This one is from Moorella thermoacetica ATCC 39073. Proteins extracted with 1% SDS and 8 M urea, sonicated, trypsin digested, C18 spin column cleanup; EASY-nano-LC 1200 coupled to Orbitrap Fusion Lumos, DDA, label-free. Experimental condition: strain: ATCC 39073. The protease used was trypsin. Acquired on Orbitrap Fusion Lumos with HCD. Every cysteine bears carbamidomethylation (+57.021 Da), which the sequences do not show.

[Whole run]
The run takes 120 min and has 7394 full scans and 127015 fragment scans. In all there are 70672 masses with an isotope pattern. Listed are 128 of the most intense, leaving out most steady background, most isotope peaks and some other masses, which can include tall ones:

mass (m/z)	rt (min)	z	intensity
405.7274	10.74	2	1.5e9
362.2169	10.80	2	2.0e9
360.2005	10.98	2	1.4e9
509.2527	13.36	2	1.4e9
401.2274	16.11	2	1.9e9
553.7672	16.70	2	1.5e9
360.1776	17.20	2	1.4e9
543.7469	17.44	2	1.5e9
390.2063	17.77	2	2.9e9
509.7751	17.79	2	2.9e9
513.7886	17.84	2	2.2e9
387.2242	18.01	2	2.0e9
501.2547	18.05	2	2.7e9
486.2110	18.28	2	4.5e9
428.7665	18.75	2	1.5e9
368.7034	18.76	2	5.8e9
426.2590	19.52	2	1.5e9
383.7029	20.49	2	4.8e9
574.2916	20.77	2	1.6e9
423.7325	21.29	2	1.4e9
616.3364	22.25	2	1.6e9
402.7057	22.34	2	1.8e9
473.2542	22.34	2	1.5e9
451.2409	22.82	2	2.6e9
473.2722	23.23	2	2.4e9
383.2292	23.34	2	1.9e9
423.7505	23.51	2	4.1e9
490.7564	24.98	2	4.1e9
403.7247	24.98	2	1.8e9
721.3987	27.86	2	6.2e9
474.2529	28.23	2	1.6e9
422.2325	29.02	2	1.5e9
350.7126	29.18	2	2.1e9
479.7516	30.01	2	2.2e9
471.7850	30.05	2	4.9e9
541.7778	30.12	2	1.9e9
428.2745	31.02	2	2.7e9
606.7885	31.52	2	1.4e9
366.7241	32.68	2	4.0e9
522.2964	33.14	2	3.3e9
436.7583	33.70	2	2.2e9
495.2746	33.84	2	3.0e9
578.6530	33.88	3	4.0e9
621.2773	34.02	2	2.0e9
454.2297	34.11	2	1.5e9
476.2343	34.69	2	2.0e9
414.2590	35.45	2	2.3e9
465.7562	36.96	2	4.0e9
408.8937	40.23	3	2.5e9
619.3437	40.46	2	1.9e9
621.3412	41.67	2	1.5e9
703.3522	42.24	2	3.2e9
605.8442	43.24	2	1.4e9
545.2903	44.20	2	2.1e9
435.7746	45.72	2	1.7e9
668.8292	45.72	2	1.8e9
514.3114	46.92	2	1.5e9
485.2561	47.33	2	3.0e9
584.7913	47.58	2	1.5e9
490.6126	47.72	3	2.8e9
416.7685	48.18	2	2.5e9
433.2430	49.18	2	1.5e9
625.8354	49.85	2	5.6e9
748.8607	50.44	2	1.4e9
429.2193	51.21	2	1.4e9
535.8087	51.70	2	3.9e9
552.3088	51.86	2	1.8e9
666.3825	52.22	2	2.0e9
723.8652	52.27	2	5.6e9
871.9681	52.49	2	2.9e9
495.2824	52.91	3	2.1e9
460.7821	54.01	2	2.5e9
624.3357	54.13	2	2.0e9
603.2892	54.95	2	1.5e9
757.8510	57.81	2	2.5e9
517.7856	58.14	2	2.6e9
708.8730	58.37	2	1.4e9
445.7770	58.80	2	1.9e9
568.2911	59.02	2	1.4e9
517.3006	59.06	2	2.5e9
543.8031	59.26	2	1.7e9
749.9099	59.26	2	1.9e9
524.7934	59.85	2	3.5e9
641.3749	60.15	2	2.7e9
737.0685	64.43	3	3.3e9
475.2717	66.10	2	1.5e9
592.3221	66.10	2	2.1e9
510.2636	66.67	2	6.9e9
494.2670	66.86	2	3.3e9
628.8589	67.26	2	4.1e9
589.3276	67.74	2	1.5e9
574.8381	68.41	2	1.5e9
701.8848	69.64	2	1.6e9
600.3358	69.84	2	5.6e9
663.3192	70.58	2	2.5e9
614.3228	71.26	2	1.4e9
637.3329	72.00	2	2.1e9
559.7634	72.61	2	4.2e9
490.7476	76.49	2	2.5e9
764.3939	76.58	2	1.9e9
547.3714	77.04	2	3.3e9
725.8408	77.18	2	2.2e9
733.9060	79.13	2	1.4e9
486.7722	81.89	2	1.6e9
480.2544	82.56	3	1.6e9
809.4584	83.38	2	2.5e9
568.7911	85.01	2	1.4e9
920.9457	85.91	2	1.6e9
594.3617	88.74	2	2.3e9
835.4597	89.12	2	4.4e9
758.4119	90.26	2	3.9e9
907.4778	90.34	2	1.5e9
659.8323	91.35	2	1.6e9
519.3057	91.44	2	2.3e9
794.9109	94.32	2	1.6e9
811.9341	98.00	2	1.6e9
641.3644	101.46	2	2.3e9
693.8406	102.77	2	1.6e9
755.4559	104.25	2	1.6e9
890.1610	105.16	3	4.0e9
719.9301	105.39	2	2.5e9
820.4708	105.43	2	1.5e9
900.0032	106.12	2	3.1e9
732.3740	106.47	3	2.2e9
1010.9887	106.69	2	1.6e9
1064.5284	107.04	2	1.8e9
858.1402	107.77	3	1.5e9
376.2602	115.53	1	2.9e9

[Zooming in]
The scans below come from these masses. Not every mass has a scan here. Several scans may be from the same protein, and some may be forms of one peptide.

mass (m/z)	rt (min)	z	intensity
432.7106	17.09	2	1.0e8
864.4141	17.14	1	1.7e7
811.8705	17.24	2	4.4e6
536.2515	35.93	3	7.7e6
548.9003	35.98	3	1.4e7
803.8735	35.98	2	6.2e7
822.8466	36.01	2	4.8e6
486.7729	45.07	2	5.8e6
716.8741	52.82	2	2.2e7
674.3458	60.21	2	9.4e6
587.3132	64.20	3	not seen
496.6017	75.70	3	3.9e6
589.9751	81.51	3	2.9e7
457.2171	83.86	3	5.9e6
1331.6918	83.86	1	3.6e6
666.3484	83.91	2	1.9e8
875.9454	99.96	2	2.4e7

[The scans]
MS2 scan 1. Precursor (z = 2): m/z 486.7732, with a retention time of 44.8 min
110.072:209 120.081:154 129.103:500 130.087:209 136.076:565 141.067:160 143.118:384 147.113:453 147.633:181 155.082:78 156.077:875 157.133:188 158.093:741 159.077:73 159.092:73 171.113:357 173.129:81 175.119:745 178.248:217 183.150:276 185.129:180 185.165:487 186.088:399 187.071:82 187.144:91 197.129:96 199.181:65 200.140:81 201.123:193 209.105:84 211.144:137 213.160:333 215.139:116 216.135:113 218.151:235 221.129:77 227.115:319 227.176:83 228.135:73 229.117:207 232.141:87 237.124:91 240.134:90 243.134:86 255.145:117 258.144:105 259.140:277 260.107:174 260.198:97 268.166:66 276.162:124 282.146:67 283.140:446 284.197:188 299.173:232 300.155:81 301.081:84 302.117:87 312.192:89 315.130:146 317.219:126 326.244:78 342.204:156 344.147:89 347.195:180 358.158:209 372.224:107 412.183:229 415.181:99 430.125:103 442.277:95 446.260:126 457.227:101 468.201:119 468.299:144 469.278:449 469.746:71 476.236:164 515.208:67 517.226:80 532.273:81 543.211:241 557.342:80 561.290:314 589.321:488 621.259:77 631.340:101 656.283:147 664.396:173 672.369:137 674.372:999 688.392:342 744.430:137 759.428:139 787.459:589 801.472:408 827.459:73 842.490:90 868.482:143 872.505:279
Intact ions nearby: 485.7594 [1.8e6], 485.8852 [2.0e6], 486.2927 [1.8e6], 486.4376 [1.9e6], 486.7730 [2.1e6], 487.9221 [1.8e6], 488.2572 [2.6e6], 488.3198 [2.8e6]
Plausible peptides:
1) NAILDEVAK - 99%
Protein: NAD(P)-dependent iron-only hydrogenase diaphorase component flavoprotein (Moth_1718, Q2RHR9)
Ions assigned: 147.113 y1, 218.151 y2, 317.219 y3, 446.260 y4, 561.290 y5, 674.372 y6, 787.459 y7, 186.088 b2, 299.173 b3, 129.103 y1-H2O, 130.087 y1-NH3, 200.140 y2-H2O, 201.123 y2-NH3, 282.146 b3-NH3, 158.093 a2, 300.155 internal EVA, 342.204 internal ILD, 344.147 internal DEV, 415.181 internal DEVA, 457.227 internal LDEV

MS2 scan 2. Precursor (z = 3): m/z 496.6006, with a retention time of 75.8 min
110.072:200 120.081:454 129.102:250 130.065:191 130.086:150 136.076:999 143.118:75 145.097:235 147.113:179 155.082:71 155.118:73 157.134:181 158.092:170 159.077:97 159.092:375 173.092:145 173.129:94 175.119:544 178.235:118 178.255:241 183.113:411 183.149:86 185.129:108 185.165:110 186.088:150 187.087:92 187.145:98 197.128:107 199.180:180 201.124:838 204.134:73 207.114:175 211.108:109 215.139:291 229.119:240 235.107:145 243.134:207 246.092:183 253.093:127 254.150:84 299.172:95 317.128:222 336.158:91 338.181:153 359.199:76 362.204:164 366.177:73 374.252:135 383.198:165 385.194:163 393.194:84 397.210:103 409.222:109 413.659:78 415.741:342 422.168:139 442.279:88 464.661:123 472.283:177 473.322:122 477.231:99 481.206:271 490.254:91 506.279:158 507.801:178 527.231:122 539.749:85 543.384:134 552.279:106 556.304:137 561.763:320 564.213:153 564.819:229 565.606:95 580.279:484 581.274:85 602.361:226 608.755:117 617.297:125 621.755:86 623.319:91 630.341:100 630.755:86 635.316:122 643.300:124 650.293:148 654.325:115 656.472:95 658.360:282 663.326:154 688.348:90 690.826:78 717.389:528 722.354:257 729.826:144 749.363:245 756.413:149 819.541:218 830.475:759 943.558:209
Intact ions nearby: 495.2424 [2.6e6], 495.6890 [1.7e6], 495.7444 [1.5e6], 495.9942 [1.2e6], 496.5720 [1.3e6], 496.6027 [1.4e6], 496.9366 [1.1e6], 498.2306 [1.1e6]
Plausible peptides:
1) EVMNAILDEVAKR - 99%
Protein: NAD(P)-dependent iron-only hydrogenase diaphorase component flavoprotein (Moth_1718, Q2RHR9)
Ions assigned: 175.119 y1, 374.252 y3, 473.322 y4, 602.361 y5, 717.389 y6, 359.199 y6++, 830.475 y7, 415.741 y7++, 943.558 y8, 472.283 y8++, 507.801 y9++, 564.819 y10++, 630.341 y11++, 229.119 b2, 158.092 y1-NH3, 556.304 y10-NH3++, 211.108 b2-H2O, 527.231 b5-H2O, 201.124 a2, 299.172 internal NAI, 317.128 internal MNA

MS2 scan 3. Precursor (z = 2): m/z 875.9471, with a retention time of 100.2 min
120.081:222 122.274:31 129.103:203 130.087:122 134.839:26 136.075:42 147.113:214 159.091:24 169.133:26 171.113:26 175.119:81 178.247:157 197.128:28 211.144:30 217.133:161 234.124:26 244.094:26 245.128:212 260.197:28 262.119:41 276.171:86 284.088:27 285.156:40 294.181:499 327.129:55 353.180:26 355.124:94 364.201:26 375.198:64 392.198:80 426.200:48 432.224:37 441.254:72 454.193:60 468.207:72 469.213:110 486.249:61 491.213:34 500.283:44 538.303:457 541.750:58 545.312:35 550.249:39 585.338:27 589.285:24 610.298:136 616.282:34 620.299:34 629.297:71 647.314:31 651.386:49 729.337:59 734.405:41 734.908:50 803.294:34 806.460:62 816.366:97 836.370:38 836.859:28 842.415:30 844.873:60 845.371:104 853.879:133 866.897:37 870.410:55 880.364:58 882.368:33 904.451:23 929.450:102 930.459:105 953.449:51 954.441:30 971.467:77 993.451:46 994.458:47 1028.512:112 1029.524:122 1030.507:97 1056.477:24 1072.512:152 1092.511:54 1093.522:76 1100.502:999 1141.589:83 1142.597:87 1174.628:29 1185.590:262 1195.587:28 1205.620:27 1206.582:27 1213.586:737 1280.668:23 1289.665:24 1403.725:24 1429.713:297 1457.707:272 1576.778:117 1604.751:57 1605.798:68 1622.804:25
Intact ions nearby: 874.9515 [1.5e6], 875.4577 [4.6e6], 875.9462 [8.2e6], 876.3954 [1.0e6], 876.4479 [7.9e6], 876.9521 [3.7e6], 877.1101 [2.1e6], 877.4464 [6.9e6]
Plausible peptides:
1) (-17.03)-QGDAVRPYTELPFFK - 99%
Protein: NAD(P)-dependent iron-only hydrogenase diaphorase component flavoprotein (Moth_1718, Q2RHR9)
Ions assigned: 147.113 y1, 294.181 y2, 441.254 y3, 538.303 y4, 651.386 y5, 1141.589 y9, 734.405 y12++, 284.088 b3, 355.124 b4, 454.193 b5, 610.298 b6, 870.410 b8, 971.467 b9, 1100.502 b10, 1213.586 b11, 1457.707 b13, 129.103 y1-H2O, 130.087 y1-NH3, 276.171 y2-H2O, 1280.668 y10-NH3, 953.449 b9-H2O, 954.441 b9-NH3, 541.750 b10-H2O++, 647.314 b12-NH3++, 327.129 a4, 426.200 a5, 842.415 a8, 1072.512 a10, 1185.590 a11, 1429.713 a13, 171.113 internal AV, 211.144 internal LP, 217.133 internal PF-CO, 244.094 internal GDA, 245.128 internal PF, 392.198 internal PFF, 491.213 internal PYTE, 120.081 immonium F, 136.075 immonium Y, 734.908 y12++ 13C, 1142.597 y9 13C

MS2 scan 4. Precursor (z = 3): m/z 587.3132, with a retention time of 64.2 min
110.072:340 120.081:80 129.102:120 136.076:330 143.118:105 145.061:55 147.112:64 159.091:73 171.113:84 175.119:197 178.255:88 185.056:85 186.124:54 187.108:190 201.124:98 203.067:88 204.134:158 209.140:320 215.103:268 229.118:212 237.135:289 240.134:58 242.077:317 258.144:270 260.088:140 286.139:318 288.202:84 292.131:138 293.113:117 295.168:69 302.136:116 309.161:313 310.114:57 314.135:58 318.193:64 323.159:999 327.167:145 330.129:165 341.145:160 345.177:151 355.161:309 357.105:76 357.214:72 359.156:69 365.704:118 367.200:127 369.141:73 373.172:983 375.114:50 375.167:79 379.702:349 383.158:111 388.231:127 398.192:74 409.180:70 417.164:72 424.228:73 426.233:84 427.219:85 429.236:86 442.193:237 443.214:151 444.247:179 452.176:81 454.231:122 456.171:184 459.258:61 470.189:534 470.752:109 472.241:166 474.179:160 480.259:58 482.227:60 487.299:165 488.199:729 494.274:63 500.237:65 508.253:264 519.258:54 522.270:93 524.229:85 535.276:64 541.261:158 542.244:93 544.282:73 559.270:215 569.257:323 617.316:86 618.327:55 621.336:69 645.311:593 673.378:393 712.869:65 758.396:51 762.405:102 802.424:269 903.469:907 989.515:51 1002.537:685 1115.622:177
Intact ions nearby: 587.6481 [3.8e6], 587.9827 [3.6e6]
Plausible peptides:
1) HVVDGHIVTEWVVNR - 99%
Protein: NAD(P)-dependent iron-only hydrogenase diaphorase component flavoprotein (Moth_1718, Q2RHR9)
Ions assigned: 175.119 y1, 388.231 y3, 487.299 y4, 673.378 y5, 802.424 y6, 903.469 y7, 1002.537 y8, 1115.622 y9, 712.869 y12++, 762.405 y13++, 237.135 b2, 508.253 b5, 645.311 b6, 323.159 b6++, 758.396 b7, 379.702 b7++, 429.236 b8++, 544.282 b10++, 618.327 y10-NH3++, 318.193 b3-H2O, 470.752 b9-H2O++, 535.276 b10-H2O++, 209.140 a2, 480.259 a5, 617.316 a6, 310.114 internal DGH, 409.180 internal VDGH, 110.072 immonium H, 159.091 immonium W

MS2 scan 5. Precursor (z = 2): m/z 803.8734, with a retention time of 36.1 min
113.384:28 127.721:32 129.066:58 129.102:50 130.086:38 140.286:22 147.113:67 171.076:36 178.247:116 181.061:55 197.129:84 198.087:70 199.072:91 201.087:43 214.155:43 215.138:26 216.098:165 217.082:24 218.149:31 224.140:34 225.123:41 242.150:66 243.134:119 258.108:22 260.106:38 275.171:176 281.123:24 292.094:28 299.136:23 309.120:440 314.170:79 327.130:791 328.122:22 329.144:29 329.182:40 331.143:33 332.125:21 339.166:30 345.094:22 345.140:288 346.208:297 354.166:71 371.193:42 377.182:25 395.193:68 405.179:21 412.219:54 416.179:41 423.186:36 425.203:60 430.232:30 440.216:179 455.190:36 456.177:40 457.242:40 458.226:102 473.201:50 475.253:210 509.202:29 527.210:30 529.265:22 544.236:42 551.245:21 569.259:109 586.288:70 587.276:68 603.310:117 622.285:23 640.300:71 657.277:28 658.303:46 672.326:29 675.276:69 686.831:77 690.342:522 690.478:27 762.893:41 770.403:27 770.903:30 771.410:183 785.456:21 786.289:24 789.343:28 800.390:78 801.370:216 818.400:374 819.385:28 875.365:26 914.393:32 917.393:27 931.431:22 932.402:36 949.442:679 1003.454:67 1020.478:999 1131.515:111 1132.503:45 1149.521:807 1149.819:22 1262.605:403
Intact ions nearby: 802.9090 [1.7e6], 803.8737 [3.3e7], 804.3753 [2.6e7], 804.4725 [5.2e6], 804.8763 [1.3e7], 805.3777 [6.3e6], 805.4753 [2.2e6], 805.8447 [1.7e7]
Plausible peptides:
1) ESQLEAMQSQEAGAK - 99%
Protein: NAD(P)-dependent iron-only hydrogenase diaphorase component flavoprotein (Moth_1718, Q2RHR9)
Ions assigned: 147.113 y1, 218.149 y2, 275.171 y3, 346.208 y4, 475.253 y5, 603.310 y6, 690.342 y7, 818.400 y8, 949.442 y9, 1020.478 y10, 1149.521 y11, 1262.605 y12, 217.082 b2, 345.140 b3, 458.226 b4, 658.303 b6, 789.343 b7, 1132.503 b10, 129.102 y1-H2O, 130.086 y1-NH3, 329.182 y4-NH3, 457.242 y5-H2O, 586.288 y6-NH3, 672.326 y7-H2O, 800.390 y8-H2O, 801.370 y8-NH3, 931.431 y9-H2O, 1003.454 y10-NH3, 1131.515 y11-H2O, 686.831 y13-H2O++, 199.072 b2-H2O, 327.130 b3-H2O, 440.216 b4-H2O, 569.259 b5-H2O, 640.300 b6-H2O, 430.232 a4, 129.066 internal AG, 198.087 internal SQ-H2O, 201.087 internal EA, 214.155 internal QL-CO, 215.138 internal LE-CO, 216.098 internal SQ, 225.123 internal LE-H2O, 242.150 internal QL, 243.134 internal LE, 258.108 internal QE, 260.106 internal MQ, 314.170 internal LEA, 329.144 internal QEA, 331.143 internal AMQ, 332.125 internal EAM, 371.193 internal QLE, 416.179 internal SQEA, 473.201 internal QSQE

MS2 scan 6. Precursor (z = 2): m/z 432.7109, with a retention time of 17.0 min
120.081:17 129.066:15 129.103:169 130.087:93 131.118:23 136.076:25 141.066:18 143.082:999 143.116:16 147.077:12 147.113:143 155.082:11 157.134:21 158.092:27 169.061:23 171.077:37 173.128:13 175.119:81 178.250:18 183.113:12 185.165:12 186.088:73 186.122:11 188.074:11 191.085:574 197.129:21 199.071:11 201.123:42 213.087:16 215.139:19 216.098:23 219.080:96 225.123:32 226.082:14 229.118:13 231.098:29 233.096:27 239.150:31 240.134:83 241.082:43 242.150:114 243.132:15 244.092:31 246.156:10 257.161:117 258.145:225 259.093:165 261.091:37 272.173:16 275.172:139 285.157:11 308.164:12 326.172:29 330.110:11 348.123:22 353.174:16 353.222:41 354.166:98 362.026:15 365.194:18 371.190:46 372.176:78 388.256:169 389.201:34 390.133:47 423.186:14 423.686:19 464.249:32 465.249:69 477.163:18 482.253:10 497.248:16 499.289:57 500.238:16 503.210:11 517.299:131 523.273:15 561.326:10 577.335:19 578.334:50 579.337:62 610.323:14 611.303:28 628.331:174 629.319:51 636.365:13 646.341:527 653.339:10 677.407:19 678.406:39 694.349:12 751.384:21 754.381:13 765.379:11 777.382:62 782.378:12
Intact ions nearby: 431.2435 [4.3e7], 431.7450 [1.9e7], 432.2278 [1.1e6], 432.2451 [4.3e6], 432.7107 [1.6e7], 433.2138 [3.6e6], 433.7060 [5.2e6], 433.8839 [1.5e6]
Plausible peptides:
1) SMEELQK - 99%
Protein: NAD(P)-dependent iron-only hydrogenase diaphorase component flavoprotein (Moth_1718, Q2RHR9)
Ions assigned: 147.113 y1, 275.172 y2, 388.256 y3, 517.299 y4, 646.341 y5, 777.382 y6, 219.080 b2, 348.123 b3, 477.163 b4, 129.103 y1-H2O, 130.087 y1-NH3, 257.161 y2-H2O, 258.145 y2-NH3, 499.289 y4-H2O, 628.331 y5-H2O, 629.319 y5-NH3, 330.110 b3-H2O, 191.085 a2, 215.139 internal EL-CO, 225.123 internal EL-H2O, 231.098 internal EE-CO, 233.096 internal ME-CO, 241.082 internal EE-H2O, 242.150 internal LQ, 243.132 internal EL, 259.093 internal EE, 261.091 internal ME, 354.166 internal EEL-H2O, 371.190 internal ELQ, 372.176 internal EEL, 390.133 internal MEE, 500.238 internal EELQ

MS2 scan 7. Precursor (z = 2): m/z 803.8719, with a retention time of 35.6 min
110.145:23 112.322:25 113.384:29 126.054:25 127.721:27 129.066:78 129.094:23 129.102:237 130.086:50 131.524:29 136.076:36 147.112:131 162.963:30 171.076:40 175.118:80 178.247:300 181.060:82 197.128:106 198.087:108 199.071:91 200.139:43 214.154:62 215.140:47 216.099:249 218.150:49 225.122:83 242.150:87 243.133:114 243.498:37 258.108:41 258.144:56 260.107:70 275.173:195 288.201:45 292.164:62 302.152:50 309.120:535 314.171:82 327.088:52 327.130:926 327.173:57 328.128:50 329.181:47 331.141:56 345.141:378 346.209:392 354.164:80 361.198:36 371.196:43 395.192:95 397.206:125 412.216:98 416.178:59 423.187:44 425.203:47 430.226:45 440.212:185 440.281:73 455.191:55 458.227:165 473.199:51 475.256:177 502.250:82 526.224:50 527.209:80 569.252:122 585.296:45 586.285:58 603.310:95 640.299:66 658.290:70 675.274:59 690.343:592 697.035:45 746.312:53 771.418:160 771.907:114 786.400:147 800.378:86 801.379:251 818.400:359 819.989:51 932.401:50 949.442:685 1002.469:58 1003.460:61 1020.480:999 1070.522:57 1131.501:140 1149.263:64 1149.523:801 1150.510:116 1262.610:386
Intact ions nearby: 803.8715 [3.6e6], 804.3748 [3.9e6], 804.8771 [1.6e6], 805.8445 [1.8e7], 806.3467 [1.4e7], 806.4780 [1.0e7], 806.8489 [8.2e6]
Same precursor as scan 5. The peaks in common include that scan's y5, y6, y7, y8, y9, y10, y11 and y12.
Plausible peptides:
1) ESQLEAMQSQEAGAK - 99%
Protein: NAD(P)-dependent iron-only hydrogenase diaphorase component flavoprotein (Moth_1718, Q2RHR9)
Ions assigned: 147.112 y1, 218.150 y2, 275.173 y3, 346.209 y4, 475.256 y5, 603.310 y6, 690.343 y7, 818.400 y8, 949.442 y9, 1020.480 y10, 1149.523 y11, 1262.610 y12, 345.141 b3, 458.227 b4, 129.102 y1-H2O, 130.086 y1-NH3, 200.139 y2-H2O, 258.144 y3-NH3, 329.181 y4-NH3, 585.296 y6-H2O, 586.285 y6-NH3, 801.379 y8-NH3, 1002.469 y10-H2O, 1003.460 y10-NH3, 1131.501 y11-H2O, 199.071 b2-H2O, 327.130 b3-H2O, 440.212 b4-H2O, 569.252 b5-H2O, 640.299 b6-H2O, 129.066 internal AG, 198.087 internal SQ-H2O, 214.154 internal QL-CO, 215.140 internal LE-CO, 216.099 internal SQ, 225.122 internal LE-H2O, 242.150 internal QL, 243.133 internal LE, 258.108 internal QE, 260.107 internal MQ, 314.171 internal LEA, 331.141 internal AMQ, 371.196 internal QLE, 416.178 internal SQEA, 473.199 internal QSQE

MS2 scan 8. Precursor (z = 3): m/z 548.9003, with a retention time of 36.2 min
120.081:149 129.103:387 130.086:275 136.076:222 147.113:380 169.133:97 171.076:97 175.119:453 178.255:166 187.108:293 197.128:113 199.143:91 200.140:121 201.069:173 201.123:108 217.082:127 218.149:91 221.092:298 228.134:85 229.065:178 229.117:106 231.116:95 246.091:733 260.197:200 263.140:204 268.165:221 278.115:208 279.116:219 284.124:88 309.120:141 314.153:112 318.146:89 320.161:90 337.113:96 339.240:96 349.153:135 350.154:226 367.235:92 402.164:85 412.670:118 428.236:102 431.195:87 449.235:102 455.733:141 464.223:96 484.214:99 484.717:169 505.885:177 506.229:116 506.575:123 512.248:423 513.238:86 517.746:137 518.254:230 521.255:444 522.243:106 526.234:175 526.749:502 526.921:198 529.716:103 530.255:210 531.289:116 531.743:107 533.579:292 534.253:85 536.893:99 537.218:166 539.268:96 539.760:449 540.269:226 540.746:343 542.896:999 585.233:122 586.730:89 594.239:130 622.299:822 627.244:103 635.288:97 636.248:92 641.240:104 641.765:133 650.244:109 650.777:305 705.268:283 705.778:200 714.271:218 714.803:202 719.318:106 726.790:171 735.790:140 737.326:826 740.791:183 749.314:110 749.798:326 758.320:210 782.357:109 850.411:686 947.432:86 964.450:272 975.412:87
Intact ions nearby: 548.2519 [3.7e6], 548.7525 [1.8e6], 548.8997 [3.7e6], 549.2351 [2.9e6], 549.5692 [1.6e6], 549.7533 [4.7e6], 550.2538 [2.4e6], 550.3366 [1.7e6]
Relative to scan 5, the neutral mass is about 37.95 Da heavier. The peaks in common include scan 5's b2, y1 and y2.
Plausible peptides:
1) ESQLEAMQSQEAGAK, carrying a calcium ion in place of two protons (+37.947 Da) at an undetermined site - 90%
Protein: NAD(P)-dependent iron-only hydrogenase diaphorase component flavoprotein (Moth_1718, Q2RHR9)
Ions assigned: 147.113 y1, 218.149 y2, 529.716 y10++, 594.239 y11++, 650.777 y12++, 714.803 y13++, 758.320 y14++, 505.885 y14+++, 217.082 b2, 129.103 y1-H2O, 130.086 y1-NH3, 200.140 y2-H2O, 201.123 y2-NH3, 585.233 y11-H2O++, 641.765 y12-H2O++, 749.314 y14-H2O++, 749.798 y14-NH3++, 542.896 parent-H2O+++

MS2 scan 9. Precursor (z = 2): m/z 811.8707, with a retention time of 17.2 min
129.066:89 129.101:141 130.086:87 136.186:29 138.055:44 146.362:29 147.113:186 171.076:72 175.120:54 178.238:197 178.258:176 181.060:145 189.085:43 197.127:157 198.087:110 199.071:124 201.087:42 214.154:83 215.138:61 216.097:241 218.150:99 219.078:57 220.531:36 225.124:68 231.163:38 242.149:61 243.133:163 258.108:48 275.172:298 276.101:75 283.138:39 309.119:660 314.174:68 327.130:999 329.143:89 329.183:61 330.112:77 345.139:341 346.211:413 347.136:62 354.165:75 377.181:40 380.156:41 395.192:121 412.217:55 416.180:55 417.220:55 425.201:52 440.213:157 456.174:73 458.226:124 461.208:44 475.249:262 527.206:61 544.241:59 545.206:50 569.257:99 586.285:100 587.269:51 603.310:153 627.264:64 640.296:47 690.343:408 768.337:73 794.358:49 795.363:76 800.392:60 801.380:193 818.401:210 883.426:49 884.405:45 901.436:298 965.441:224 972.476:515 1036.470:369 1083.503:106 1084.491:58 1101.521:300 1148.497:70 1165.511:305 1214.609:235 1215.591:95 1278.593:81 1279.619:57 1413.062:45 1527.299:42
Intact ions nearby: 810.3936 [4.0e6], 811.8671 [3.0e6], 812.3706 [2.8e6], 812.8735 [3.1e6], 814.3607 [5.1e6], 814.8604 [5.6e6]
Compared with scan 5, this peptide measures about 15.99 Da heavier. Shared peaks include scan 5's y1, y2, y3, y4, y5, y6, y7 and y8. Shifted by that mass: that scan's b10 to 1148.497, y9 to 965.441, y10 to 1036.470, y11 to 1165.511, y12 to 1278.593.
Plausible peptides:
1) ESQLEAM(+15.99)QSQEAGAK - 99%
Protein: NAD(P)-dependent iron-only hydrogenase diaphorase component flavoprotein (Moth_1718, Q2RHR9)
Ions assigned: 147.113 y1, 218.150 y2, 275.172 y3, 346.211 y4, 475.249 y5, 603.310 y6, 690.343 y7, 818.401 y8, 965.441 y9, 1036.470 y10, 1165.511 y11, 1278.593 y12, 345.139 b3, 458.226 b4, 587.269 b5, 1148.497 b10, 129.101 y1-H2O, 130.086 y1-NH3, 329.183 y4-NH3, 586.285 y6-NH3, 800.392 y8-H2O, 801.380 y8-NH3, 901.436 y9-CH4SO, 972.476 y10-CH4SO, 1101.521 y11-CH4SO, 1214.609 y12-CH4SO, 199.071 b2-H2O, 327.130 b3-H2O, 440.213 b4-H2O, 569.257 b5-H2O, 640.296 b6-H2O, 1084.491 b10-CH4SO, 189.085 a2, 129.066 internal AG, 198.087 internal SQ-H2O, 201.087 internal EA, 214.154 internal QL-CO, 215.138 internal LE-CO, 216.097 internal SQ, 225.124 internal LE-H2O, 242.149 internal QL, 243.133 internal LE, 258.108 internal QE, 276.101 internal M(+15.99)Q, 314.174 internal LEA, 347.136 internal AM(+15.99)Q, 416.180 internal SQEA, 461.208 internal LEAM(+15.99)

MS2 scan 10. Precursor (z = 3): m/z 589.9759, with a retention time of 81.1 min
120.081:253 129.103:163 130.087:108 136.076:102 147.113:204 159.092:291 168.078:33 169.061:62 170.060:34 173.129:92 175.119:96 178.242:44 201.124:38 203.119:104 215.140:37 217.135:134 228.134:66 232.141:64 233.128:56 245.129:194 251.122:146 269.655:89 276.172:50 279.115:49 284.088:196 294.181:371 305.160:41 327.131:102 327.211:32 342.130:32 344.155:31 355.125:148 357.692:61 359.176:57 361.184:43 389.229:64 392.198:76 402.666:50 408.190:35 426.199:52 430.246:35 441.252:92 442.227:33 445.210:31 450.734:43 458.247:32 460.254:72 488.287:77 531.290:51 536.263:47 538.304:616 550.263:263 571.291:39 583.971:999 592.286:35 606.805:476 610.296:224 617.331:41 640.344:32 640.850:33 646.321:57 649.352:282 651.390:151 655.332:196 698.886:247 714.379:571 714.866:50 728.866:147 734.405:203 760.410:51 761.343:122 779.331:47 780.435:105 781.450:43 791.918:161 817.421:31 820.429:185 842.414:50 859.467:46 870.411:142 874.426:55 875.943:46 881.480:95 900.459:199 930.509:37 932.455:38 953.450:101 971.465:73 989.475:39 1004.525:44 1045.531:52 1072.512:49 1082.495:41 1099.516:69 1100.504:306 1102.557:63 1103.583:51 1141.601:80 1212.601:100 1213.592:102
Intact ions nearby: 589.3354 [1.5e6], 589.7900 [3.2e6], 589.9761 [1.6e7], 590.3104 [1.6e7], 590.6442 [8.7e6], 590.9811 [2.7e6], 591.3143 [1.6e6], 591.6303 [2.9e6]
Relative to scan 3, this peptide measures about 17.03 Da heavier. The peaks in common include scan 3's y1, y2, y3, y4, y5, y9 and y12++.
Plausible peptides:
1) QGDAVRPYTELPFFK - 99%
Protein: NAD(P)-dependent iron-only hydrogenase diaphorase component flavoprotein (Moth_1718, Q2RHR9)
Ions assigned: 147.113 y1, 294.181 y2, 441.252 y3, 538.304 y4, 269.655 y4++, 651.390 y5, 780.435 y6, 881.480 y7, 1141.601 y9, 649.352 y10++, 698.886 y11++, 734.405 y12++, 791.918 y13++, 820.429 y14++, 129.103 y1-H2O, 130.087 y1-NH3, 276.172 y2-H2O, 640.344 y10-H2O++, 168.078 b2-H2O, 169.061 b2-NH3, 284.088 b3-NH3, 355.125 b4-NH3, 610.296 b6-NH3, 305.160 b6-H2O++, 870.411 b8-NH3, 971.465 b9-NH3, 1099.516 b10-H2O, 1100.504 b10-NH3, 550.263 b10-H2O++, 1212.601 b11-H2O, 1213.592 b11-NH3, 606.805 b11-H2O++, 655.332 b12-H2O++, 728.866 b13-H2O++, 583.971 parent-H2O+++, 217.135 internal PF-CO, 245.129 internal PF, 392.198 internal PFF, 120.081 immonium F, 136.076 immonium Y, 640.850 y10-H2O++ 13C

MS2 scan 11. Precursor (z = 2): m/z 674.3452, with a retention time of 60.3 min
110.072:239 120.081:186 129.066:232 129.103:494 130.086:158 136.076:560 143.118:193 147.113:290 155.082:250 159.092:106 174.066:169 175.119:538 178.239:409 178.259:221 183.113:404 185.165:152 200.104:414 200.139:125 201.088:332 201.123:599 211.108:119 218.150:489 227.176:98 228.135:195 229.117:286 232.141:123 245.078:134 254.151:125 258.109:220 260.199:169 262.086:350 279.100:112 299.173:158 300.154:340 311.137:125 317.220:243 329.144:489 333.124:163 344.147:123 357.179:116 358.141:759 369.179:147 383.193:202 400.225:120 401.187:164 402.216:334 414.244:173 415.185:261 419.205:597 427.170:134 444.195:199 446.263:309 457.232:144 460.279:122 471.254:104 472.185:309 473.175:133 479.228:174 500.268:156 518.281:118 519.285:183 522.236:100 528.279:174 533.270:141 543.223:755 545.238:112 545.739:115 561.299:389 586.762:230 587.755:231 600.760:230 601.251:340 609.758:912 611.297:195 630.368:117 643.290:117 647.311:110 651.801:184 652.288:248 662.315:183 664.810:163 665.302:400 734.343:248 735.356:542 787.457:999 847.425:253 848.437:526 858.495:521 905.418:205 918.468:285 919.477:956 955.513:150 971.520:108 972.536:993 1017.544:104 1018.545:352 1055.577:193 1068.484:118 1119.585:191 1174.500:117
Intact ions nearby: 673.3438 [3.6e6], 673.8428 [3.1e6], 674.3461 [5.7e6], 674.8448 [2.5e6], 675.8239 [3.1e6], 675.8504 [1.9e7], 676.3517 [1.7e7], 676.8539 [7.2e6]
Compared with scan 1, the neutral mass is about 375.14 Da heavier. Shared peaks include that scan's y1, y2, y3, y4, y5 and y7.
Plausible peptides:
1) EVM(+15.99)NAILDEVAK - 99%
Protein: NAD(P)-dependent iron-only hydrogenase diaphorase component flavoprotein (Moth_1718, Q2RHR9)
Ions assigned: 147.113 y1, 218.150 y2, 317.220 y3, 446.263 y4, 561.299 y5, 787.457 y7, 858.495 y8, 972.536 y9, 1119.585 y10, 229.117 b2, 129.103 y1-H2O, 130.086 y1-NH3, 200.139 y2-H2O, 955.513 y9-NH3, 1055.577 y10-CH4SO, 211.108 b2-H2O, 358.141 b3-H2O, 472.185 b4-H2O, 473.175 b4-NH3, 543.223 b5-H2O, 201.123 a2, 299.173 internal NAI, 300.154 internal EVA, 333.124 internal M(+15.99)NA, 344.147 internal DEV, 415.185 internal DEVA, 457.232 internal LDEV

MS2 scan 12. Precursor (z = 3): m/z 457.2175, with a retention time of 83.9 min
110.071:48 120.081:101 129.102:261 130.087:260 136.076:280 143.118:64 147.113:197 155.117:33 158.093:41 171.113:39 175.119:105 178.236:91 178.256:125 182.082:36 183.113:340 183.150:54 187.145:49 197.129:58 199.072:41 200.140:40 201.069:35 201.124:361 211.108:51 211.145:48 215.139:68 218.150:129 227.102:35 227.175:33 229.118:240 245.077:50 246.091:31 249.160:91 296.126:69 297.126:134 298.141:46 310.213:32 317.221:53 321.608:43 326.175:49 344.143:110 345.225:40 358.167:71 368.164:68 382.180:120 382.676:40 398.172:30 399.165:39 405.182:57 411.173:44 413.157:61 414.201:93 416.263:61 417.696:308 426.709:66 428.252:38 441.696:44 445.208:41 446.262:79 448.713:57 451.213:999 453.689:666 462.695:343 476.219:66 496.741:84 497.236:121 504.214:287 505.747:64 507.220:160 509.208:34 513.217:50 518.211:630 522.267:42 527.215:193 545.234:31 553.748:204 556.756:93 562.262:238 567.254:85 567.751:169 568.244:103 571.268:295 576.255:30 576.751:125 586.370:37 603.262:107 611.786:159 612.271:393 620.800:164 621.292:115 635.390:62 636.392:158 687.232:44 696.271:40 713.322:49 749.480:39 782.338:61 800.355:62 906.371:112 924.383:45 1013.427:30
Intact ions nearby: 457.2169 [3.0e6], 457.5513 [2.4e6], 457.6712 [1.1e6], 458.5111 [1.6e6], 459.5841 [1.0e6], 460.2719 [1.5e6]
Against scan 11, this peptide measures about 21.95 Da heavier. Recurring here: scan 11's b2, y1, y2, y3 and y4.
Plausible peptides:
1) EVMNAILDEVAK plus a calcium ion in place of two protons (+37.947 Da), site not determined - 90%
Protein: NAD(P)-dependent iron-only hydrogenase diaphorase component flavoprotein (Moth_1718, Q2RHR9)
Ions assigned: 147.113 y1, 218.150 y2, 317.221 y3, 446.262 y4, 505.747 y9++, 571.268 y10++, 620.800 y11++, 414.201 y11+++, 229.118 b2, 924.383 b8, 129.102 y1-H2O, 130.087 y1-NH3, 200.140 y2-H2O, 428.252 y4-H2O, 496.741 y9-H2O++, 497.236 y9-NH3++, 562.262 y10-H2O++, 211.108 b2-H2O, 906.371 b8-H2O, 201.124 a2, 451.213 parent-H2O+++

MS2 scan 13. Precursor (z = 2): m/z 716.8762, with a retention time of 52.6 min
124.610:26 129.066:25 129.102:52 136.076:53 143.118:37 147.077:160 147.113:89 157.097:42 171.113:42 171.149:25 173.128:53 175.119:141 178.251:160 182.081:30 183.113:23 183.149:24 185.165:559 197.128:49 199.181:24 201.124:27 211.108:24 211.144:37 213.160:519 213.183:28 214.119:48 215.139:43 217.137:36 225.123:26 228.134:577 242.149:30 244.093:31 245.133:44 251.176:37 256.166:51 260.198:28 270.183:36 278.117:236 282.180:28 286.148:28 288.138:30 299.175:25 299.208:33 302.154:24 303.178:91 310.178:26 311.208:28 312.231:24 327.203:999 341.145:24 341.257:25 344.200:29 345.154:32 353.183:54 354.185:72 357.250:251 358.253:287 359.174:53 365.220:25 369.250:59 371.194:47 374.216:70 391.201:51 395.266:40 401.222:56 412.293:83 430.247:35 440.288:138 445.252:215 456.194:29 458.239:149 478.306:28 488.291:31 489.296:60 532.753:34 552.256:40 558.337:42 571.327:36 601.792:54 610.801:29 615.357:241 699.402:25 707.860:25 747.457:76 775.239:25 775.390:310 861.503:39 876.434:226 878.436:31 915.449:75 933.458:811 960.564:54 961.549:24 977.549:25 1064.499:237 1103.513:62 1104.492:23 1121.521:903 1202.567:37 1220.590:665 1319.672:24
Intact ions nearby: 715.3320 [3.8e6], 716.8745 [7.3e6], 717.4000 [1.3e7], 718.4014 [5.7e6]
Plausible peptides:
1) IVVGMGTCGIAAGAR - 99%
Protein: NAD(P)-dependent iron-only hydrogenase diaphorase component flavoprotein (Moth_1718, Q2RHR9)
Ions assigned: 175.119 y1, 303.178 y3, 374.216 y4, 445.252 y5, 558.337 y6, 615.357 y7, 775.390 y8, 876.434 y9, 933.458 y10, 1064.499 y11, 532.753 y11++, 1121.521 y12, 1220.590 y13, 610.801 y13++, 213.160 b2, 312.231 b3, 369.250 b4, 286.148 y3-NH3, 915.449 y10-H2O, 1103.513 y12-H2O, 1104.492 y12-NH3, 552.256 y12-H2O++, 601.792 y13-H2O++, 185.165 a2, 341.257 a4, 129.066 internal AG, 129.102 internal VG-CO, 143.118 internal GI-CO, 157.097 internal VG, 171.113 internal GI, 242.149 internal GIA, 256.166 internal VVG, 288.138 internal VGM

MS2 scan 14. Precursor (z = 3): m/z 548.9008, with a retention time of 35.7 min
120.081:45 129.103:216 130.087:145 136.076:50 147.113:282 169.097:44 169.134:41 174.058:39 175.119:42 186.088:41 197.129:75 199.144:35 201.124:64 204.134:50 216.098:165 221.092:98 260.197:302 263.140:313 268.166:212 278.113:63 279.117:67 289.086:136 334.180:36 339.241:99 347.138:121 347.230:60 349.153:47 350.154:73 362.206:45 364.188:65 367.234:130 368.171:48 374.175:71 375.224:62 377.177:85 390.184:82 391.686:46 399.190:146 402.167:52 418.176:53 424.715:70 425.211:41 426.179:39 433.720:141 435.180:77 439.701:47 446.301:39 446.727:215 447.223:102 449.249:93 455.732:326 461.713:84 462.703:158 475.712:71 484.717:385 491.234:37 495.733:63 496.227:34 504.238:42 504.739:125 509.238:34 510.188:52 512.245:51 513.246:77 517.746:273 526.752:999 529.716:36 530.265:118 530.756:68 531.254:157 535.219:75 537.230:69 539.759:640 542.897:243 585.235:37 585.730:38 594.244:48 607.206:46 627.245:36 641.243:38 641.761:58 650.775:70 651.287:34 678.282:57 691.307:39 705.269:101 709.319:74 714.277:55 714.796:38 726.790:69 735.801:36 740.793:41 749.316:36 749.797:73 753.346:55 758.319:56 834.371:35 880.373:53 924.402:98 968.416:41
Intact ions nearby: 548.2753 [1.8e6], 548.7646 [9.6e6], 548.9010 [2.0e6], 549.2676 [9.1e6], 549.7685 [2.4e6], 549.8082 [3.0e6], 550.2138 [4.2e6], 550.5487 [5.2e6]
Plausible peptides:
1) ESQLEAMQSQEAGAK, carrying a calcium ion in place of two protons (+37.947 Da) at an undetermined site - 25%
2) none of these - 75%
Protein: NAD(P)-dependent iron-only hydrogenase diaphorase component flavoprotein (Moth_1718, Q2RHR9), if the peptide is right
Ions assigned: 147.113 y1, 594.244 y11++, 650.775 y12++, 714.796 y13++, 758.319 y14++, 129.103 y1-H2O, 130.087 y1-NH3, 201.124 y2-NH3, 585.235 y11-H2O++, 585.730 y11-NH3++, 641.761 y12-H2O++, 749.316 y14-H2O++, 749.797 y14-NH3++, 607.206 b5-H2O, 542.897 parent-H2O+++

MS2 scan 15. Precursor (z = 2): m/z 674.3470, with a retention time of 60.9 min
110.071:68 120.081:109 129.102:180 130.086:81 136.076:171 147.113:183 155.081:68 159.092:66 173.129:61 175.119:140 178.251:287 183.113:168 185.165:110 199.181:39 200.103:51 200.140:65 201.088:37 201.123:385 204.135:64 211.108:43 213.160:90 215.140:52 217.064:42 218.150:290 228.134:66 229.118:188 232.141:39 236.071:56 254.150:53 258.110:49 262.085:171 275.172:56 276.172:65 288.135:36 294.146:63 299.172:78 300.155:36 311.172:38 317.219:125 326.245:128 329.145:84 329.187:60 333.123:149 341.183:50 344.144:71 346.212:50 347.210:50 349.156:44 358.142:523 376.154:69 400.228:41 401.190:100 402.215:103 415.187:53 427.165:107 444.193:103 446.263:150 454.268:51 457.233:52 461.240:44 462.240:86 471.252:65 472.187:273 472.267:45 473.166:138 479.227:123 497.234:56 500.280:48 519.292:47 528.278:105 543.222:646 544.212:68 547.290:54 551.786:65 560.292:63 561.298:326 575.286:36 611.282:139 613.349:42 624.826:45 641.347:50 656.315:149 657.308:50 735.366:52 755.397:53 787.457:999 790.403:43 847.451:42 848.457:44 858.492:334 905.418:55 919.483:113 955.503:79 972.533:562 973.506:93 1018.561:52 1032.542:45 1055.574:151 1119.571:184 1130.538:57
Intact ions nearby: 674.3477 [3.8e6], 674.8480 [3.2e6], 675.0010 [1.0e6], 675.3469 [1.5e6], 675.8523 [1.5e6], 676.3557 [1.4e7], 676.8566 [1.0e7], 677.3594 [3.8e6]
The same precursor as scan 11. Recurring here: scan 11's y1, y2, y3, y4, y7, y8, y9 and y10.
Plausible peptides:
1) EVM(+15.99)NAILDEVAK - 99%
Protein: NAD(P)-dependent iron-only hydrogenase diaphorase component flavoprotein (Moth_1718, Q2RHR9)
Ions assigned: 147.113 y1, 218.150 y2, 317.219 y3, 446.263 y4, 787.457 y7, 858.492 y8, 972.533 y9, 1119.571 y10, 560.292 y10++, 229.118 b2, 376.154 b3, 1130.538 b10, 129.102 y1-H2O, 130.086 y1-NH3, 200.140 y2-H2O, 955.503 y9-NH3, 1055.574 y10-CH4SO, 211.108 b2-H2O, 358.142 b3-H2O, 472.187 b4-H2O, 473.166 b4-NH3, 497.234 b5-CH4SO, 543.222 b5-H2O, 544.212 b5-NH3, 656.315 b6-H2O, 201.123 a2, 262.085 internal M(+15.99)N, 299.172 internal NAI, 300.155 internal EVA, 333.123 internal M(+15.99)NA, 344.144 internal DEV, 457.233 internal LDEV

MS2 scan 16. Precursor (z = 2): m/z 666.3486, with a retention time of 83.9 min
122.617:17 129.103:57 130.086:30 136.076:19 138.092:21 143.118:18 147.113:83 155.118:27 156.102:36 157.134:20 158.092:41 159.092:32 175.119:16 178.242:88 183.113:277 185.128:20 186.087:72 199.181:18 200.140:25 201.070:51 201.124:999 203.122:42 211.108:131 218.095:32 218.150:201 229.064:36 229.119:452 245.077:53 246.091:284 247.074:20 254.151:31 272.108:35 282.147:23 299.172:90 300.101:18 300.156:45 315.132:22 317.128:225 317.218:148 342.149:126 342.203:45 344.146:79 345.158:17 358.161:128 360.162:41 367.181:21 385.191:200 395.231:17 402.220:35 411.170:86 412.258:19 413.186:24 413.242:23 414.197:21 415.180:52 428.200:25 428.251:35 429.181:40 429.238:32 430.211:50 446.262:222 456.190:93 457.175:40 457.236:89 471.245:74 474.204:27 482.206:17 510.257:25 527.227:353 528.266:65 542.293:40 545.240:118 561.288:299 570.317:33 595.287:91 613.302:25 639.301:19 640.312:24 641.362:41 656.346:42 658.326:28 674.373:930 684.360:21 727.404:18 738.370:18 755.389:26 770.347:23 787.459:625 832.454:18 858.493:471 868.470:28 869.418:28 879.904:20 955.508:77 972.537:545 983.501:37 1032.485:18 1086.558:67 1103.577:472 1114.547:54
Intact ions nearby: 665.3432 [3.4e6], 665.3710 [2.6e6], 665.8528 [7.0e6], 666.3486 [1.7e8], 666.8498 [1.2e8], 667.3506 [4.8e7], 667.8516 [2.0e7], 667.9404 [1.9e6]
Relative to scan 11, this peptide measures about 15.99 Da lighter. The peaks in common include that scan's y1, y2, y3, y4, y5, y7, y8 and y9. Shifted by that mass: that scan's y10 to 1103.577.
Plausible peptides:
1) EVMNAILDEVAK - 99%
Protein: NAD(P)-dependent iron-only hydrogenase diaphorase component flavoprotein (Moth_1718, Q2RHR9)
Ions assigned: 147.113 y1, 218.150 y2, 317.218 y3, 446.262 y4, 561.288 y5, 674.373 y6, 787.459 y7, 858.493 y8, 972.537 y9, 1103.577 y10, 229.119 b2, 360.162 b3, 474.204 b4, 545.240 b5, 658.326 b6, 1114.547 b10, 129.103 y1-H2O, 130.086 y1-NH3, 200.140 y2-H2O, 428.251 y4-H2O, 429.238 y4-NH3, 955.508 y9-NH3, 1086.558 y10-NH3, 211.108 b2-H2O, 342.149 b3-H2O, 456.190 b4-H2O, 457.175 b4-NH3, 527.227 b5-H2O, 640.312 b6-H2O, 201.124 a2, 157.134 internal AI-CO, 158.092 internal NA-CO, 185.128 internal AI, 186.087 internal NA, 218.095 internal MN-CO, 245.077 internal DE, 246.091 internal MN, 282.147 internal EVA-H2O, 299.172 internal NAI, 300.156 internal EVA, 317.128 internal MNA, 342.203 internal ILD, 344.146 internal DEV, 345.158 internal VMN, 358.161 internal LDE, 412.258 internal NAIL, 413.242 internal AILD, 415.180 internal DEVA, 430.211 internal MNAI, 471.245 internal ILDE

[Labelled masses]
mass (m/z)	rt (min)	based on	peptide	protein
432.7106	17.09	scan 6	SMEELQK	NAD(P)-dependent iron-only hydrogenase diaphorase component flavoprotein (Q2RHR9)
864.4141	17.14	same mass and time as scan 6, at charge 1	SMEELQK	NAD(P)-dependent iron-only hydrogenase diaphorase component flavoprotein (Q2RHR9)
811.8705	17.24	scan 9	ESQLEAM(+15.99)QSQEAGAK	NAD(P)-dependent iron-only hydrogenase diaphorase component flavoprotein (Q2RHR9)
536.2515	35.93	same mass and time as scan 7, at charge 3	ESQLEAMQSQEAGAK	NAD(P)-dependent iron-only hydrogenase diaphorase component flavoprotein (Q2RHR9)
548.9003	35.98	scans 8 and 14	ESQLEAMQSQEAGAK + a calcium ion in place of two protons (+37.947 Da) (site open)	NAD(P)-dependent iron-only hydrogenase diaphorase component flavoprotein (Q2RHR9)
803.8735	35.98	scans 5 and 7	ESQLEAMQSQEAGAK	NAD(P)-dependent iron-only hydrogenase diaphorase component flavoprotein (Q2RHR9)
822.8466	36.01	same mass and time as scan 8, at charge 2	ESQLEAMQSQEAGAK with a calcium ion in place of two protons (+37.947 Da) (unlocalised)	NAD(P)-dependent iron-only hydrogenase diaphorase component flavoprotein (Q2RHR9)
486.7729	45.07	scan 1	NAILDEVAK	NAD(P)-dependent iron-only hydrogenase diaphorase component flavoprotein (Q2RHR9)
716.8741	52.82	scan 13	IVVGMGTCGIAAGAR	NAD(P)-dependent iron-only hydrogenase diaphorase component flavoprotein (Q2RHR9)
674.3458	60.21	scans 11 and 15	EVM(+15.99)NAILDEVAK	NAD(P)-dependent iron-only hydrogenase diaphorase component flavoprotein (Q2RHR9)
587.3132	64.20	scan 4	HVVDGHIVTEWVVNR	NAD(P)-dependent iron-only hydrogenase diaphorase component flavoprotein (Q2RHR9)
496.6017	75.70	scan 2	EVMNAILDEVAKR	NAD(P)-dependent iron-only hydrogenase diaphorase component flavoprotein (Q2RHR9)
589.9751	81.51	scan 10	QGDAVRPYTELPFFK	NAD(P)-dependent iron-only hydrogenase diaphorase component flavoprotein (Q2RHR9)
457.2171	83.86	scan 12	EVMNAILDEVAK and a calcium ion in place of two protons (+37.947 Da), position not fixed by the fragments	NAD(P)-dependent iron-only hydrogenase diaphorase component flavoprotein (Q2RHR9)
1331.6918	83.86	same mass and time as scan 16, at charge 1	EVMNAILDEVAK	NAD(P)-dependent iron-only hydrogenase diaphorase component flavoprotein (Q2RHR9)
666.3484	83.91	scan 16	EVMNAILDEVAK	NAD(P)-dependent iron-only hydrogenase diaphorase component flavoprotein (Q2RHR9)
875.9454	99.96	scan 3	(-17.03)-QGDAVRPYTELPFFK	NAD(P)-dependent iron-only hydrogenase diaphorase component flavoprotein (Q2RHR9)

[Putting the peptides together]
- Scans 1, 2, 3, 4, 5, 6, 7, 8, 9, 10, 11, 12, 13, 15 and 16: 8 peptides of NAD(P)-dependent iron-only hydrogenase diaphorase component flavoprotein (Moth_1718, Q2RHR9). These scans cover residues 4-10, 13-27, 30-57 and 106-135 of its 619 residues. Scan 14 may belong here too.